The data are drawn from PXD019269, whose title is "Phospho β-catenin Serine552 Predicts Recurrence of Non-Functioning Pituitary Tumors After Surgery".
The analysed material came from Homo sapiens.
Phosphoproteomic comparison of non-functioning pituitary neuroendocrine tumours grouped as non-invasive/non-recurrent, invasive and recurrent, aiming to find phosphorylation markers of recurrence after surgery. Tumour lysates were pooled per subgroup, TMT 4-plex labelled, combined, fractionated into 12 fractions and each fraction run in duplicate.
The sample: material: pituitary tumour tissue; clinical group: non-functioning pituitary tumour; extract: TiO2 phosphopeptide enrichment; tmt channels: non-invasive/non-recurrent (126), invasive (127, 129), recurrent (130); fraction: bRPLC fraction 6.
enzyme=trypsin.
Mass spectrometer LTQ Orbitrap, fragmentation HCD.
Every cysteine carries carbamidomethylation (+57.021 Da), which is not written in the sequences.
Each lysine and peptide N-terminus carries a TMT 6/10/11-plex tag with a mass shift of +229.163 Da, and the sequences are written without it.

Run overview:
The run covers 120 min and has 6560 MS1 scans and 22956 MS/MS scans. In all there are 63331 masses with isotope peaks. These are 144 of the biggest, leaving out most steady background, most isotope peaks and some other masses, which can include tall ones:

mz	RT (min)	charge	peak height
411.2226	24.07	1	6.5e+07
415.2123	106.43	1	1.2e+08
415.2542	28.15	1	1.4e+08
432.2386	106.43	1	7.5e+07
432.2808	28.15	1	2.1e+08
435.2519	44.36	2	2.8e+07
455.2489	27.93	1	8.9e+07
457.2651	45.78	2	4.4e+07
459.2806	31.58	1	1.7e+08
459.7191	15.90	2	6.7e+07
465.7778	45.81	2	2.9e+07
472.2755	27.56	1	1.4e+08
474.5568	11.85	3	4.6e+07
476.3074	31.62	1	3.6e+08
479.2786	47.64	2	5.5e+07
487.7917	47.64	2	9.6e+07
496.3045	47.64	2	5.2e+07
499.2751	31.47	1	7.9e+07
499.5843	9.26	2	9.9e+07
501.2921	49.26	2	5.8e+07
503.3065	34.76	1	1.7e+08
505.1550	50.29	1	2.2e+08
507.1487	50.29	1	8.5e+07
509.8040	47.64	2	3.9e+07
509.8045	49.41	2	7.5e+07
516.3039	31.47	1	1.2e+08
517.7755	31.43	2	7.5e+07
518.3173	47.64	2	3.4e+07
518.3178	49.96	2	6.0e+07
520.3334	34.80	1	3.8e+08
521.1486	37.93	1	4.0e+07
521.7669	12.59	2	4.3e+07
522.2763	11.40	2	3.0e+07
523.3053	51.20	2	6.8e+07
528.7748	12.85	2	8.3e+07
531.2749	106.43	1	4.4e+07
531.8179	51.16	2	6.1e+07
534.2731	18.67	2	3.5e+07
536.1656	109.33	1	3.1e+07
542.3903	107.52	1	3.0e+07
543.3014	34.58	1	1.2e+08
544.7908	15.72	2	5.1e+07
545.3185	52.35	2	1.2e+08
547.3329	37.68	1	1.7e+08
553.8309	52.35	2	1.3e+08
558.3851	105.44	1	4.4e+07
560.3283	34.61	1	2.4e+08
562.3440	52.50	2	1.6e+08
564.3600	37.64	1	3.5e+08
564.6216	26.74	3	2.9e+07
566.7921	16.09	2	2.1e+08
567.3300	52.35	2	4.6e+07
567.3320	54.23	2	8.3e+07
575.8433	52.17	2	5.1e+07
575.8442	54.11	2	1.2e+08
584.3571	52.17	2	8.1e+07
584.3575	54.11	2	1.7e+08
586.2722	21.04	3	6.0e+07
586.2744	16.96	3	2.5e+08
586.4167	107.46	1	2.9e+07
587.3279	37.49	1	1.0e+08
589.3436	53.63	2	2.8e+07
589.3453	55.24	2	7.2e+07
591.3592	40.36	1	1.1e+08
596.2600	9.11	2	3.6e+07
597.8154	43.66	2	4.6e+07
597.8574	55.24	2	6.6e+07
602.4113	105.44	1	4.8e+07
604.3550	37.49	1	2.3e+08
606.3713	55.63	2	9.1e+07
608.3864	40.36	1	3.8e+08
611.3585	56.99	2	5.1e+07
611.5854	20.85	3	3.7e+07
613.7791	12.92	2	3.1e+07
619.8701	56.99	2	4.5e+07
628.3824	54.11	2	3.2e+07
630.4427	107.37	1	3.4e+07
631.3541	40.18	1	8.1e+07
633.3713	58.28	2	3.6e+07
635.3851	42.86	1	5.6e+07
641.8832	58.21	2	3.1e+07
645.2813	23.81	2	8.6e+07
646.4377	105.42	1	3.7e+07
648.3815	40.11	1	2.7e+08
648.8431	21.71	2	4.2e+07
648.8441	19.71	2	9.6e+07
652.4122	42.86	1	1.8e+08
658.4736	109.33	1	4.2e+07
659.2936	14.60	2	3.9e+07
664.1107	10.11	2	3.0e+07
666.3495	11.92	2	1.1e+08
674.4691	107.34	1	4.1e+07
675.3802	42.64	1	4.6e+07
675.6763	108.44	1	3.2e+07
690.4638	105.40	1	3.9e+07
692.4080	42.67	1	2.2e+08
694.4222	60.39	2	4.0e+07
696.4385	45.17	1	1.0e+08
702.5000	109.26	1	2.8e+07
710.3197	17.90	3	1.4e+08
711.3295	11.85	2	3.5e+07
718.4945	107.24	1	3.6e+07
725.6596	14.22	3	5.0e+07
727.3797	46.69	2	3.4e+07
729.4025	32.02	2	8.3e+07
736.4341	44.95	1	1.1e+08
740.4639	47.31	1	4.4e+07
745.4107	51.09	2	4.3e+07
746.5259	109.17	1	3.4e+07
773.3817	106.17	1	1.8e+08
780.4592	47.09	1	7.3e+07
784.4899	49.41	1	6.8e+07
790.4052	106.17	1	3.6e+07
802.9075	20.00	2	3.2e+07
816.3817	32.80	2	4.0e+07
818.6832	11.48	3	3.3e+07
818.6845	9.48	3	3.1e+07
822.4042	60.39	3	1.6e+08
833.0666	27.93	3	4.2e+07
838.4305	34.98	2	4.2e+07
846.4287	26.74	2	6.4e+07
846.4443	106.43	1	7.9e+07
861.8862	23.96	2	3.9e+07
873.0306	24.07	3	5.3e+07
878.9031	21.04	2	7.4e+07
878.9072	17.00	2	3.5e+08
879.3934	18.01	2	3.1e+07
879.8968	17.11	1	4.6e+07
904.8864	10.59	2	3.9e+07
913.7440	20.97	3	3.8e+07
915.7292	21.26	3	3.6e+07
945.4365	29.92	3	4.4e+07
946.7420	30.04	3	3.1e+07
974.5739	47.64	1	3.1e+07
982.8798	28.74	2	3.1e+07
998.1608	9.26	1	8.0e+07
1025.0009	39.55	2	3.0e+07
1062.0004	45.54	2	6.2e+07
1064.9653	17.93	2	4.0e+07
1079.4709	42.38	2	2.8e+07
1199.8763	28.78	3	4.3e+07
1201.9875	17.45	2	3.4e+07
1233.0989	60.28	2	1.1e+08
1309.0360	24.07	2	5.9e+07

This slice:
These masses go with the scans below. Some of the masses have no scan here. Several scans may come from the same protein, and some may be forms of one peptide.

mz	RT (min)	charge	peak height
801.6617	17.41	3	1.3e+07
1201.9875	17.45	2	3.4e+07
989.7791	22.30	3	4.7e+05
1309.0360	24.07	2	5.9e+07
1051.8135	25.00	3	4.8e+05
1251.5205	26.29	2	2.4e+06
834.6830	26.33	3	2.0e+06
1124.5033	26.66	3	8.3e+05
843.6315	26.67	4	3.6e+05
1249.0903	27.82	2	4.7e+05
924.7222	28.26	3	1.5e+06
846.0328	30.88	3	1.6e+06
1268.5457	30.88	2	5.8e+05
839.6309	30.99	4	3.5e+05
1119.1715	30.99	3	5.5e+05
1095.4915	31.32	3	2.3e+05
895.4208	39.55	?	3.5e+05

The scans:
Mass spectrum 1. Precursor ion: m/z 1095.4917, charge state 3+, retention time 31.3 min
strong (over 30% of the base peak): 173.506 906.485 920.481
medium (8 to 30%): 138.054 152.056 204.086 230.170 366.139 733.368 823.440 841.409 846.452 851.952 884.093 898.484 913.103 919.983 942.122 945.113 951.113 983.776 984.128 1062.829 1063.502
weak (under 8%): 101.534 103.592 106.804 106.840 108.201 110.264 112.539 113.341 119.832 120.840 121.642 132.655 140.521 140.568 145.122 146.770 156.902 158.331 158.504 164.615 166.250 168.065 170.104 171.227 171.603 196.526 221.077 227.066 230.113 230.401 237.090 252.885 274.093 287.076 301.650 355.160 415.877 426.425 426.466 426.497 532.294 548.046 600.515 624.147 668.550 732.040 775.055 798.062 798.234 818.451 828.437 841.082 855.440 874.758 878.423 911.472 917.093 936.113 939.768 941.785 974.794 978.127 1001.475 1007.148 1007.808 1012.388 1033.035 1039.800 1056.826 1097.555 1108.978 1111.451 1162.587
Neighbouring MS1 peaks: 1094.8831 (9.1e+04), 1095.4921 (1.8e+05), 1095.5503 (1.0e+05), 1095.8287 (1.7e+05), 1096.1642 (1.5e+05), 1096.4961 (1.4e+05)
Peak labels:
y2: 237.090
b3: 532.294
b6: 733.368
b7: 846.452
b12++: 823.440
b13++: 851.952
b14++: 920.481
b16++: 1033.035
b17++: 1097.555
b7-H2O: 828.437
b14-H2O++: 911.472
a7: 818.451
prec-H3PO4+++: 1062.829
int PQE: 355.160
tag ion: 230.170
Suggested sequence: SSQGGSLPSEEKGHPQEES[Phospho]EESNVSM
How sure: tentative, 45%
Alternatives: SSQGGSLPSEEKGHPQEESEES[Phospho]NVSM [speculative, 35%]; SSQGGSLPSEEKGHPQEESEESNVS[Phospho]M [speculative, 10%]
From: Secretogranin-1 (CHGB, P05060)

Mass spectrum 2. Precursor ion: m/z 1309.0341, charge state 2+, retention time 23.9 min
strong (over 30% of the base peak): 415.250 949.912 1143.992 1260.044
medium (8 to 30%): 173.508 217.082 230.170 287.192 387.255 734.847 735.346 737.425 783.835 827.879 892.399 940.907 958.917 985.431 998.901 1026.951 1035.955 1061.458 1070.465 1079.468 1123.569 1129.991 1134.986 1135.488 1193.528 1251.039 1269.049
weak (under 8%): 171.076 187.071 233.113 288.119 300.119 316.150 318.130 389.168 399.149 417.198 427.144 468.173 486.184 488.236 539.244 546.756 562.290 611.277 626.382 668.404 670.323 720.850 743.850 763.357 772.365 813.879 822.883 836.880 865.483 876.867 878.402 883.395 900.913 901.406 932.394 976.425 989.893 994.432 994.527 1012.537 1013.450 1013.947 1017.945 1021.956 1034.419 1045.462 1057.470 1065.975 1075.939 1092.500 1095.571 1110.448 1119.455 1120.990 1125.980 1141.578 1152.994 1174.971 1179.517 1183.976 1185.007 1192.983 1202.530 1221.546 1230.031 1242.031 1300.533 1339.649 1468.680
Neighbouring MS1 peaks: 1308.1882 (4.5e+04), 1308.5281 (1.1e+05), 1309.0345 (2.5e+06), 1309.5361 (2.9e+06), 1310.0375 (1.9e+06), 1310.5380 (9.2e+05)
Peak labels:
y2: 233.113
b1: 287.192
b2: 415.250
b4: 668.404
b7: 1092.500
b8: 1221.546
b11++: 783.835
b13++: 876.867
b15++: 998.901
b16++: 1034.419
b19++: 1192.983
b5-H3PO4: 737.425
b6-H3PO4: 865.483
b7-H3PO4: 994.527
b8-H3PO4: 1123.569
b10-H3PO4: 1339.649
b10-H3PO4++: 670.323
b11-H3PO4: 1468.680
b11-H3PO4++: 734.847
b12-H3PO4++: 763.357
b13-H3PO4++: 827.879
b14-H3PO4++: 892.399
b15-H3PO4++: 949.912
b15-H2O++: 989.893
b16-H3PO4++: 985.431
b17-H3PO4++: 1035.955
b17-H2O++: 1075.939
b18-H3PO4++: 1079.468
b18-H2O++: 1119.455
b19-H3PO4++: 1143.992
b19-H2O++: 1183.976
b20-H3PO4++: 1193.528
a2: 387.255
prec-H3PO4++: 1260.044
prec-NH3++: 1300.533
int EG: 187.071
int ES: 217.082
int DAT: 288.119
int TSE-H2O: 300.119
int SEV: 316.150
int TSE: 318.130
int ATSE: 389.168
int TSEV: 417.198
tag ion: 230.170
b11-H3PO4++ M+1: 735.346
Suggested sequence: GQPRS[Phospho]QEESEEGEEDATSEVD
How sure: firm, 99%
From: Secretogranin-1 (CHGB, P05060)

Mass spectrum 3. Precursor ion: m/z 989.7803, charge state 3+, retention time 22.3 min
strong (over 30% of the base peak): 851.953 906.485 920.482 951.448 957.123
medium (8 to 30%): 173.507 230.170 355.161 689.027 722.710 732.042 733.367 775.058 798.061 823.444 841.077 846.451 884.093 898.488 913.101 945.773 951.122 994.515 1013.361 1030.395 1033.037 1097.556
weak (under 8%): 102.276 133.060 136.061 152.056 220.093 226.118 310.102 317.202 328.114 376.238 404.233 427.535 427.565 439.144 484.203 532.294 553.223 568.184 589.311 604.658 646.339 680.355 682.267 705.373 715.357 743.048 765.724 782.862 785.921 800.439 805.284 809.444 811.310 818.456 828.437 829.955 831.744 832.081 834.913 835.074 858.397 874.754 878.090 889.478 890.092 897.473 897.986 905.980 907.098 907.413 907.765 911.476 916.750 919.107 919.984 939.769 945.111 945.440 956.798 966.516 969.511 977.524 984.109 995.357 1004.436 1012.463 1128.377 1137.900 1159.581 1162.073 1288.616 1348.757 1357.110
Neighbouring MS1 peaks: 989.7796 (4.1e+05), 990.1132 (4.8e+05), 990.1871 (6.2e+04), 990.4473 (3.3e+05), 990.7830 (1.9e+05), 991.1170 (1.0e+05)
Peak labels:
y1: 133.060
y2: 220.093
y9: 1128.377
b1: 317.202
b2: 404.233
b3: 532.294
b4: 589.311
b5: 646.339
b6: 733.367
b7: 846.451
b10: 1159.581
b11: 1288.616
b12++: 823.444
b13++: 851.953
b14++: 920.482
b16++: 1033.037
b17++: 1097.556
b18++: 1162.073
y7-H3PO4: 805.284
y9-H3PO4: 1030.395
y16-H3PO4++: 1012.463
b6-H2O: 715.357
b7-H2O: 828.437
b14-H2O++: 911.476
a2: 376.238
a6: 705.373
a7: 818.456
prec-H3PO4+++: 957.123
prec-NH3+++: 984.109
int PQ: 226.118
int PQE: 355.161
int PQEE: 484.203
int PSEEK: 800.439
tag ion: 230.170
Suggested sequence: SSQGGSLPSEEKGHPQEES[Phospho]EESN
How sure: fair, 80%
Alternatives: SSQGGSLPSEEKGHPQEESEES[Phospho]N [speculative, 20%]
From: Secretogranin-1 (CHGB, P05060)

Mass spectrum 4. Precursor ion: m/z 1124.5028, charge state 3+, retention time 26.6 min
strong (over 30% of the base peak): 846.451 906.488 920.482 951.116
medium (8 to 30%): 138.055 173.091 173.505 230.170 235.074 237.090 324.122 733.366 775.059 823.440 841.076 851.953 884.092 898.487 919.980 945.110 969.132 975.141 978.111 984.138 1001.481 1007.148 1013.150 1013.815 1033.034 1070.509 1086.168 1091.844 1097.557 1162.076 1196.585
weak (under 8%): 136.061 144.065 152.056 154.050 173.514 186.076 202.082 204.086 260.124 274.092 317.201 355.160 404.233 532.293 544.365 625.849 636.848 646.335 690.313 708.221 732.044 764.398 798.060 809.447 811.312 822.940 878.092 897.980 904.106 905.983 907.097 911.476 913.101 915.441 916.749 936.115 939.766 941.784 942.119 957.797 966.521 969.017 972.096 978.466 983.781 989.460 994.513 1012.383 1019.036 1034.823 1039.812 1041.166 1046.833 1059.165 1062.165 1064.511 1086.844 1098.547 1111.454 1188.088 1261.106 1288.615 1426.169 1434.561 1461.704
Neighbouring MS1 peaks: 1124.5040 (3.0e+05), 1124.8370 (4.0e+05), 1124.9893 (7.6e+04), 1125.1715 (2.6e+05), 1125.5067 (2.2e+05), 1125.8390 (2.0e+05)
Peak labels:
y2: 237.090
y3: 324.122
b1: 317.201
b2: 404.233
b3: 532.293
b5: 646.335
b6: 733.366
b7: 846.451
b11: 1288.615
b12++: 823.440
b13++: 851.953
b14++: 920.482
b15++: 969.017
b16++: 1033.034
b17++: 1097.557
b18++: 1162.076
y2-CH4SO: 173.091
y3-CH4SO: 260.124
y13-H3PO4: 1434.561
b14-H2O++: 911.476
b19-H3PO4++: 1196.585
b20-H3PO4++: 1261.106
b23-H3PO4++: 1426.169
prec-H3PO4+++: 1091.844
int GGS: 202.082
int PQE: 355.160
tag ion: 230.170
Suggested sequence: SSQGGSLPSEEKGHPQEES[Phospho]EESNVSM[Oxidation]A
How sure: good, 90%
Alternatives: SSQGGSLPSEEKGHPQEESEES[Phospho]NVSM[Oxidation]A [speculative, 5%]
From: Secretogranin-1 (CHGB, P05060)

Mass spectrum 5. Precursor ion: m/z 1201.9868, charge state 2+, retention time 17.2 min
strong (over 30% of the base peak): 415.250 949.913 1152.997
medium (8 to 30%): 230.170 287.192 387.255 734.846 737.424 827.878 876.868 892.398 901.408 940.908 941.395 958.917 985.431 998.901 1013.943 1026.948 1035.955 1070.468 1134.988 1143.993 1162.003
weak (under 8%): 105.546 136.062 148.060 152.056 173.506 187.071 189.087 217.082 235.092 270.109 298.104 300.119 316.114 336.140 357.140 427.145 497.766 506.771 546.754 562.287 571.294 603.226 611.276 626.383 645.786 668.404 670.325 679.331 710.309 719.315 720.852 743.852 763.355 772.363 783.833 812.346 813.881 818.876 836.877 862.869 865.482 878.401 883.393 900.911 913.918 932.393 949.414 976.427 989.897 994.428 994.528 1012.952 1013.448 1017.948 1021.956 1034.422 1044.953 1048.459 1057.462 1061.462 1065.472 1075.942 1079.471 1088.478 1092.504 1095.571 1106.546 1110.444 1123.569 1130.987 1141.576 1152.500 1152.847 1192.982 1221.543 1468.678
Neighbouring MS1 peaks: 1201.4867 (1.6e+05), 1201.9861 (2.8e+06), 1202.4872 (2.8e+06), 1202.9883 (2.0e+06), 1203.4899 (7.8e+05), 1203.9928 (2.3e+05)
Relative to scan 2, the neutral mass is about 214.09 Da lighter. Shared peaks include that scan's b2, b4, b7, b8, b11++, b13++, b15++ and b16++.
Peak labels:
y1: 148.060
y2: 235.092
y3: 336.140
b1: 287.192
b2: 415.250
b4: 668.404
b7: 1092.504
b8: 1221.543
b10++: 719.315
b11++: 783.833
b12++: 812.346
b13++: 876.868
b14++: 941.395
b15++: 998.901
b16++: 1034.422
y2-H2O: 217.082
b5-H3PO4: 737.424
b6-H3PO4: 865.482
b7-H3PO4: 994.528
b8-H3PO4: 1123.569
b9-H2O++: 645.786
b10-H3PO4++: 670.325
b10-H2O++: 710.309
b11-H3PO4: 1468.678
b11-H3PO4++: 734.846
b12-H3PO4++: 763.355
b13-H3PO4++: 827.878
b14-H3PO4++: 892.398
b15-H3PO4++: 949.913
b15-H2O++: 989.897
b16-H3PO4++: 985.431
b17-H3PO4++: 1035.955
b17-H2O++: 1075.942
b18-H3PO4++: 1079.471
a2: 387.255
prec-H3PO4++: 1152.997
prec-H2O++: 1192.982
int EG: 187.071
int TS: 189.087
int EEG-H2O: 298.104
int EEG: 316.114
tag ion: 230.170
Suggested sequence: GQPRS[Phospho]QEESEEGEEDATSE
How sure: firm, 99%
From: Secretogranin-1 (CHGB, P05060)

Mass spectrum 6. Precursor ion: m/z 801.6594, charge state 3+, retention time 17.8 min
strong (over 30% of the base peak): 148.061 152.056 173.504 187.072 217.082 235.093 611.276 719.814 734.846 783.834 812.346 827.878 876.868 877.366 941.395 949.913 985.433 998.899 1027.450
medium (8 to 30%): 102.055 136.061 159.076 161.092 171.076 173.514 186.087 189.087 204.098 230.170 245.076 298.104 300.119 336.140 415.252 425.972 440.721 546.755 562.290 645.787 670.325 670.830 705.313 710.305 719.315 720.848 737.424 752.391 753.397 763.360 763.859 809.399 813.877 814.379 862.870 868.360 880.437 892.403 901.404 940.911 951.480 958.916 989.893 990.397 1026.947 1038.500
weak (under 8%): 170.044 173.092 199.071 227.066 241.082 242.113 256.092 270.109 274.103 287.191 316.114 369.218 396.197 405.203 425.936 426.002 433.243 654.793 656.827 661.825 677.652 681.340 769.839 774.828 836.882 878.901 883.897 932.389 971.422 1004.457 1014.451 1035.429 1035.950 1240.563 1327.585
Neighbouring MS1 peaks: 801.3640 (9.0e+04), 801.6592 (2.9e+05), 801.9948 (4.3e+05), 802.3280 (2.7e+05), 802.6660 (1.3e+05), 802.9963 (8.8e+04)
The same neutral mass as scan 5, in a different charge state. The peaks in common include scan 5's b11++, b12++, b13++, b14++, b15++, y1, y2 and y3.
Peak labels:
y1: 148.061
y2: 235.093
y3: 336.140
b1: 287.191
b2: 415.252
b7++: 546.755
b8++: 611.276
b9++: 654.793
b10++: 719.315
b11++: 783.834
b12++: 812.346
b13++: 876.868
b14++: 941.395
b15++: 998.899
y2-H2O: 217.082
b5-H3PO4: 737.424
b5-H3PO4++: 369.218
b6-H3PO4++: 433.243
b8-H3PO4++: 562.290
b9-H2O++: 645.787
b10-H3PO4++: 670.325
b10-H2O++: 710.305
b11-H3PO4++: 734.846
b11-H2O++: 774.828
b12-H3PO4++: 763.360
b13-H3PO4++: 827.878
b13-NH3++: 868.360
b14-H3PO4++: 892.403
b14-H2O++: 932.389
b15-H3PO4++: 949.913
b15-H2O++: 989.893
b15-NH3++: 990.397
b16-H3PO4++: 985.433
b17-H3PO4++: 1035.950
int EG-CO: 159.076
int TS-CO: 161.092
int TS-H2O: 171.076
int AT: 173.092
int EG: 187.072
int TS: 189.087
int ED-H2O: 227.066
int ED: 245.076
int EEG-H2O: 298.104
int EEG: 316.114
imm. E: 102.055
tag ion: 230.170
b10-H3PO4++ M+1: 670.830
b10++ M+1: 719.814
b12-H3PO4++ M+1: 763.859
b13++ M+1: 877.366
Suggested sequence: GQPRS[Phospho]QEESEEGEEDATSE
How sure: firm, 99%
From: Secretogranin-1 (CHGB, P05060)

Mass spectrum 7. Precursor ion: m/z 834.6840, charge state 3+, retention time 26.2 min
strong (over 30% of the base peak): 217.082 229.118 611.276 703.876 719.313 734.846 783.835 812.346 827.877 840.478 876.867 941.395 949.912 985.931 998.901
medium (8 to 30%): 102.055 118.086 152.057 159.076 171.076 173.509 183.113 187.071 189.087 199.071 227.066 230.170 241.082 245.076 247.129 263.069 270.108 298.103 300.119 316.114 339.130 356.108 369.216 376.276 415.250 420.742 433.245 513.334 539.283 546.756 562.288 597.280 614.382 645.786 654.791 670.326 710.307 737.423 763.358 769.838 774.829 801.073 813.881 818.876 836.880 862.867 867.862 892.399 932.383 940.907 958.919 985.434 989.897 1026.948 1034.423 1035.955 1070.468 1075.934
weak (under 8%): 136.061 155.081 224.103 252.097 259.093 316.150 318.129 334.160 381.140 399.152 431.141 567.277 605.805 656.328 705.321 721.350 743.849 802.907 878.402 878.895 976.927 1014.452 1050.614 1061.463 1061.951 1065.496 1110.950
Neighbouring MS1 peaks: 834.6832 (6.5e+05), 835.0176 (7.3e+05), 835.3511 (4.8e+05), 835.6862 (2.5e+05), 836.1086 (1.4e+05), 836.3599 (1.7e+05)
Compared with scan 5, the neutral mass is about 99.07 Da heavier. Shared peaks include scan 5's b2, b10++, b11++, b12++, b13++, b14++, b15++ and b16++. Moved by the same mass: scan 5's y1 to 247.129 (y2 here), y2 to 334.160 (y3 here).
Peak labels:
y1: 118.086
y2: 247.129
y3: 334.160
b2: 415.250
b7++: 546.756
b8++: 611.276
b9++: 654.791
b10++: 719.313
b11++: 783.835
b12++: 812.346
b13++: 876.867
b14++: 941.395
b15++: 998.901
b16++: 1034.423
y2-H2O: 229.118
y3-H2O: 316.150
b5-H3PO4: 737.423
b5-H3PO4++: 369.216
b6-H3PO4++: 433.245
b8-H3PO4++: 562.288
b9-H3PO4++: 605.805
b9-H2O++: 645.786
b10-H3PO4++: 670.326
b10-H2O++: 710.307
b11-H3PO4++: 734.846
b11-H2O++: 774.829
b12-H3PO4++: 763.358
b13-H3PO4++: 827.877
b13-H2O++: 867.862
b14-H3PO4++: 892.399
b14-H2O++: 932.383
b15-H3PO4++: 949.912
b15-H2O++: 989.897
b16-H3PO4++: 985.434
b17-H3PO4++: 1035.955
b17-H2O++: 1075.934
int EG-CO: 159.076
int TS-H2O: 171.076
int EG: 187.071
int TS: 189.087
int ES-H2O: 199.071
int ES: 217.082
int ED-H2O: 227.066
int EE-H2O: 241.082
int ED: 245.076
int EE: 259.093
int EEG-H2O: 298.103
int TSE-H2O: 300.119
int EEG: 316.114
int TSE: 318.129
int GEED: 431.141
imm. E: 102.055
tag ion: 230.170
b16-H3PO4++ M+1: 985.931
Suggested sequence: GQPRS[Phospho]QEESEEGEEDATSEV
How sure: firm, 99%
From: Secretogranin-1 (CHGB, P05060)

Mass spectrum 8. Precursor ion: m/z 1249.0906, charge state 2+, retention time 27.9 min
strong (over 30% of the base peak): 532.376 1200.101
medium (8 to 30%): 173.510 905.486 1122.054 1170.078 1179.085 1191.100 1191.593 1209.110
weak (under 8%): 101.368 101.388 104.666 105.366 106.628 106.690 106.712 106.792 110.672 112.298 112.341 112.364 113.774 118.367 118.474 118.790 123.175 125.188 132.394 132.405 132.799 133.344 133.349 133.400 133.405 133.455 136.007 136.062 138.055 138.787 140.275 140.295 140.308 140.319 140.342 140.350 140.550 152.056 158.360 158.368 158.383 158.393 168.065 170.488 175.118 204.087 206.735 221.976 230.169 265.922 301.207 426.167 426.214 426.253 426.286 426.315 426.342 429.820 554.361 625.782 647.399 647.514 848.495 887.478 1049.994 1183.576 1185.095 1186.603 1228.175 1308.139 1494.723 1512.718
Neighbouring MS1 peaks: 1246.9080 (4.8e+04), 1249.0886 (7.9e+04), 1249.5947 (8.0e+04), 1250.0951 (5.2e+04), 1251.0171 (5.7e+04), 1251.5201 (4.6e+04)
Peak labels:
y1: 175.118
y2: 532.376
y3: 647.399
y5: 905.486
b1: 301.207
b3: 554.361
y5-H2O: 887.478
y15-H3PO4++: 1049.994
b6-H3PO4: 848.495
b11-H3PO4: 1494.723
prec-H3PO4++: 1200.101
tag ion: 230.169
Suggested sequence: APRPQS[Phospho]EESWDEEDKR
How sure: fair, 65%
Alternatives: APRPQSEES[Phospho]WDEEDKR [speculative, 20%]
From: Secretogranin-1 (CHGB, P05060)

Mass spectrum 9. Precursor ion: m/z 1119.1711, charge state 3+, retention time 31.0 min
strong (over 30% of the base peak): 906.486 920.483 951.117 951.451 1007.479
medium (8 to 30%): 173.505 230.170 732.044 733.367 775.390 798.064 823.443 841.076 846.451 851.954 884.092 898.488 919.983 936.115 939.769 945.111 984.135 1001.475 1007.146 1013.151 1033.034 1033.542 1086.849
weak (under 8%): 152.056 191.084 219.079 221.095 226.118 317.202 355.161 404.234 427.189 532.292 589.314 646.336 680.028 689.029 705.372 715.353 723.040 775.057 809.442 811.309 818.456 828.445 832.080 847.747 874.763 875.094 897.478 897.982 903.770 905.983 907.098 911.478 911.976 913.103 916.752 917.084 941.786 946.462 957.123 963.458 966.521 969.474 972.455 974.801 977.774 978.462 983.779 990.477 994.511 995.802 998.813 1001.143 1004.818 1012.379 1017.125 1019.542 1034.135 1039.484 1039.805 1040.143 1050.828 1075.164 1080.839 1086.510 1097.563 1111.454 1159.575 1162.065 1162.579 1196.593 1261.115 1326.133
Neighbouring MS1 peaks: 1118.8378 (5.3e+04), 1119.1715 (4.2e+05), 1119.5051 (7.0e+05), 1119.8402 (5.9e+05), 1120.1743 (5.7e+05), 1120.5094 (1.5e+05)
Relative to scan 4, the neutral mass is about 16.00 Da lighter. The peaks in common include that scan's b5, b6, b7, b12++, b13++, b14++, b16++ and b17++. Moved by the same mass: that scan's y2 to 221.095.
Peak labels:
y2: 221.095
b1: 317.202
b2: 404.234
b3: 532.292
b4: 589.314
b5: 646.336
b6: 733.367
b7: 846.451
b10: 1159.575
b12++: 823.443
b13++: 851.954
b14++: 920.483
b16++: 1033.034
b17++: 1097.563
b6-H2O: 715.353
b7-H2O: 828.445
b14-H2O++: 911.478
b14-NH3++: 911.976
b19-H3PO4++: 1196.593
b20-H3PO4++: 1261.115
a6: 705.372
a7: 818.456
prec-H3PO4+++: 1086.510
int PQE: 355.161
tag ion: 230.170
b16++ M+1: 1033.542
prec-H3PO4+++ M+1: 1086.849
Suggested sequence: SSQGGSLPSEEKGHPQEES[Phospho]EESNVSMA
How sure: good, 85%
Alternatives: SSQGGSLPSEEKGHPQEESEES[Phospho]NVSMA [speculative, 10%]; SSQGGSLPSEEKGHPQEESEESNVS[Phospho]MA [speculative, 5%]
From: Secretogranin-1 (CHGB, P05060)

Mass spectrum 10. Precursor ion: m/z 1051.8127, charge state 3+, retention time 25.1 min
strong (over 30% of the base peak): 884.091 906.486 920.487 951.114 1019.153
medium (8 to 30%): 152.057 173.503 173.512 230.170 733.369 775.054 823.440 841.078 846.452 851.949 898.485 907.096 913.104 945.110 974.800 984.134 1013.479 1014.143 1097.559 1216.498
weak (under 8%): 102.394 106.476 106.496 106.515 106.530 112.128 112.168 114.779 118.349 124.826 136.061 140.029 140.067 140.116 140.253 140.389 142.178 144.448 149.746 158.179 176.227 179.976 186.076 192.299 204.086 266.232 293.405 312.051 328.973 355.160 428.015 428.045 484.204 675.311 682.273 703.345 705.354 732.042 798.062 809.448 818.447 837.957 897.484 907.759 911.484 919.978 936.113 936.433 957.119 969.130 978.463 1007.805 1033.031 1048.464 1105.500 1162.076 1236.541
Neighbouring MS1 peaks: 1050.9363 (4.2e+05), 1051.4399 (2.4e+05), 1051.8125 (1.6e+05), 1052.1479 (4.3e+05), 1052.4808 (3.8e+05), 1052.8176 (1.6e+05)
Peak labels:
b6: 733.369
b7: 846.452
b12++: 823.440
b13++: 851.949
b14++: 920.487
b16++: 1033.031
b17++: 1097.559
b18++: 1162.076
y11-H3PO4: 1216.498
y16-H3PO4++: 1013.479
y18-H3PO4++: 1105.500
b14-H2O++: 911.484
prec-H3PO4+++: 1019.153
int PQE: 355.160
int PQEE: 484.204
tag ion: 230.170
Suggested sequence: SSQGGSLPSEEKGHPQEESEES[Phospho]NVS
How sure: tentative, 45%
Alternatives: SSQGGSLPSEEKGHPQEES[Phospho]EESNVS [tentative, 40%]
From: Secretogranin-1 (CHGB, P05060)

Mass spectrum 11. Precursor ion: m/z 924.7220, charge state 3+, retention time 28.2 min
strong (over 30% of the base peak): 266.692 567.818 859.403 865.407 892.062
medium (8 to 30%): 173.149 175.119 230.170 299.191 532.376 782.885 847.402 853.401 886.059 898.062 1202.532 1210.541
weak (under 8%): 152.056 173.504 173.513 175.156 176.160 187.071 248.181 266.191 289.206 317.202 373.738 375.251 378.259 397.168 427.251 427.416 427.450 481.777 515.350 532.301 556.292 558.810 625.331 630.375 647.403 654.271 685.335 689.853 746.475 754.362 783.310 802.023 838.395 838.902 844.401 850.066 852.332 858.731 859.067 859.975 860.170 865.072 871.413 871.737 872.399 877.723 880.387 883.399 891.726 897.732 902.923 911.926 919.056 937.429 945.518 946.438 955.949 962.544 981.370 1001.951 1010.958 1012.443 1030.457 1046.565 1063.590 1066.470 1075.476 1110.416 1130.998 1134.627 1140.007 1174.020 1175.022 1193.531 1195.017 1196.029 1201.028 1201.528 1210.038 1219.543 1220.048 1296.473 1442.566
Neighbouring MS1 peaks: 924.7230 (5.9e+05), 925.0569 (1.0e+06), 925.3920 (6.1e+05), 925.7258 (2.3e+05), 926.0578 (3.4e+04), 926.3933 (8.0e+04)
Peak labels:
y1: 175.119
y2: 532.376
y2++: 266.692
y3: 647.403
y4: 746.475
y4++: 373.738
y6: 962.544
y6++: 481.777
y7: 1063.590
y7++: 532.301
y8: 1134.627
y8++: 567.818
y9++: 625.331
y10++: 689.853
y12++: 782.885
y13++: 847.402
y14++: 911.926
b1: 397.168
b3: 654.271
b4: 783.310
y2-NH3: 515.350
y3-NH3: 630.375
y6-NH3: 945.518
y7-NH3: 1046.565
y8-H2O++: 558.810
y13-H2O++: 838.395
y14-H2O++: 902.923
y15-H3PO4++: 946.438
y16-H3PO4++: 1010.958
y17-H3PO4++: 1075.476
b2-H3PO4: 427.251
b3-H3PO4: 556.292
b4-H3PO4: 685.335
b5-H3PO4: 852.332
b6-H3PO4: 981.370
b7-H3PO4: 1110.416
b9-H3PO4: 1296.473
prec-H3PO4+++: 892.062
int EG: 187.071
tag ion: 230.170
Suggested sequence: S[Phospho]QEES[Phospho]EEGEEDATSEVDKR
How sure: firm, 99%
From: Secretogranin-1 (CHGB, P05060)

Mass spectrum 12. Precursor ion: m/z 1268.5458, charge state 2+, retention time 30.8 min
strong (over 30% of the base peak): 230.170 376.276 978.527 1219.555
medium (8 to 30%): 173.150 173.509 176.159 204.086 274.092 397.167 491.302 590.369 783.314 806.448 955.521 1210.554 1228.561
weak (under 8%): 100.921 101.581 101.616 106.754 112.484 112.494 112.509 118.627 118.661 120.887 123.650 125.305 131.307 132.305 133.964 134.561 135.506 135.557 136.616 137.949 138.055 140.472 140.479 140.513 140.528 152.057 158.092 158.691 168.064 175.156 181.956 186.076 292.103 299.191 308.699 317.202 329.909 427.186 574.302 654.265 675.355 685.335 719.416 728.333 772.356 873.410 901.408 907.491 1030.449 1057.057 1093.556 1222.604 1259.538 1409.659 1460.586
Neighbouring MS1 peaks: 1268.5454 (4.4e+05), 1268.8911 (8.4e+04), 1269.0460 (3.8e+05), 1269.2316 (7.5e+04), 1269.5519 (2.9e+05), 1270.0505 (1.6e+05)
Relative to scan 11, this peptide measures about 236.07 Da lighter. Recurring here: that scan's b1, b3 and b4.
Peak labels:
y1: 376.276
y2: 491.302
y3: 590.369
y4: 719.416
y5: 806.448
y6: 907.491
y7: 978.527
y8: 1093.556
y9: 1222.604
b1: 397.167
b3: 654.265
b4: 783.314
b4-H3PO4: 685.335
b5-H3PO4: 772.356
b6-H3PO4: 901.408
b7-H3PO4: 1030.449
b11-H3PO4: 1460.586
prec-H3PO4++: 1219.555
prec-H2O++: 1259.538
tag ion: 230.170
Suggested sequence: S[Phospho]QEESEEGEEDATSEVDK
How sure: good, 95%
From: Secretogranin-1 (CHGB, P05060)

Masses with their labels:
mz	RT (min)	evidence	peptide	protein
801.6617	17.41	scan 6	GQPRS[Phospho]QEESEEGEEDATSE	CHGB
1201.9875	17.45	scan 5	GQPRS[Phospho]QEESEEGEEDATSE	CHGB
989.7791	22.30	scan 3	SSQGGSLPSEEKGHPQEES[Phospho]EESN (site uncertain)	CHGB
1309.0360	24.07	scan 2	GQPRS[Phospho]QEESEEGEEDATSEVD	CHGB
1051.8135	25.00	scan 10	SSQGGSLPSEEKGHPQEESEES[Phospho]NVS (site uncertain)	CHGB
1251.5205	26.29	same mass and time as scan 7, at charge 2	GQPRS[Phospho]QEESEEGEEDATSEV	CHGB
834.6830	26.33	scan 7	GQPRS[Phospho]QEESEEGEEDATSEV	CHGB
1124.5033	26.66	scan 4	SSQGGSLPSEEKGHPQEES[Phospho]EESNVSM[Oxidation]A (site uncertain)	CHGB
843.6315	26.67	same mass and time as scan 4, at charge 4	SSQGGSLPSEEKGHPQEES[Phospho]EESNVSM[Oxidation]A (site uncertain)	CHGB
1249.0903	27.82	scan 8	APRPQS[Phospho]EESWDEEDKR (site uncertain)	CHGB
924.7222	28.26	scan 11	S[Phospho]QEES[Phospho]EEGEEDATSEVDKR	CHGB
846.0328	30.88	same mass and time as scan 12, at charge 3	S[Phospho]QEESEEGEEDATSEVDK	CHGB
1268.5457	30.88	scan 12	S[Phospho]QEESEEGEEDATSEVDK	CHGB
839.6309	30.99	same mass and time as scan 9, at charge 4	SSQGGSLPSEEKGHPQEES[Phospho]EESNVSMA (site uncertain)	CHGB
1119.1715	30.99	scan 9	SSQGGSLPSEEKGHPQEES[Phospho]EESNVSMA (site uncertain)	CHGB
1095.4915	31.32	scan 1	SSQGGSLPSEEKGHPQEES[Phospho]EESNVSM (site uncertain)	CHGB
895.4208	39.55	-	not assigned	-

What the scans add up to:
- Scans 1, 2, 3, 4, 5, 6, 7, 8, 9, 10, 11 and 12: 10 peptides of Secretogranin-1 (CHGB, P05060). These scans cover residues 255-277, 293-319 and 372-387 of its 677 residues.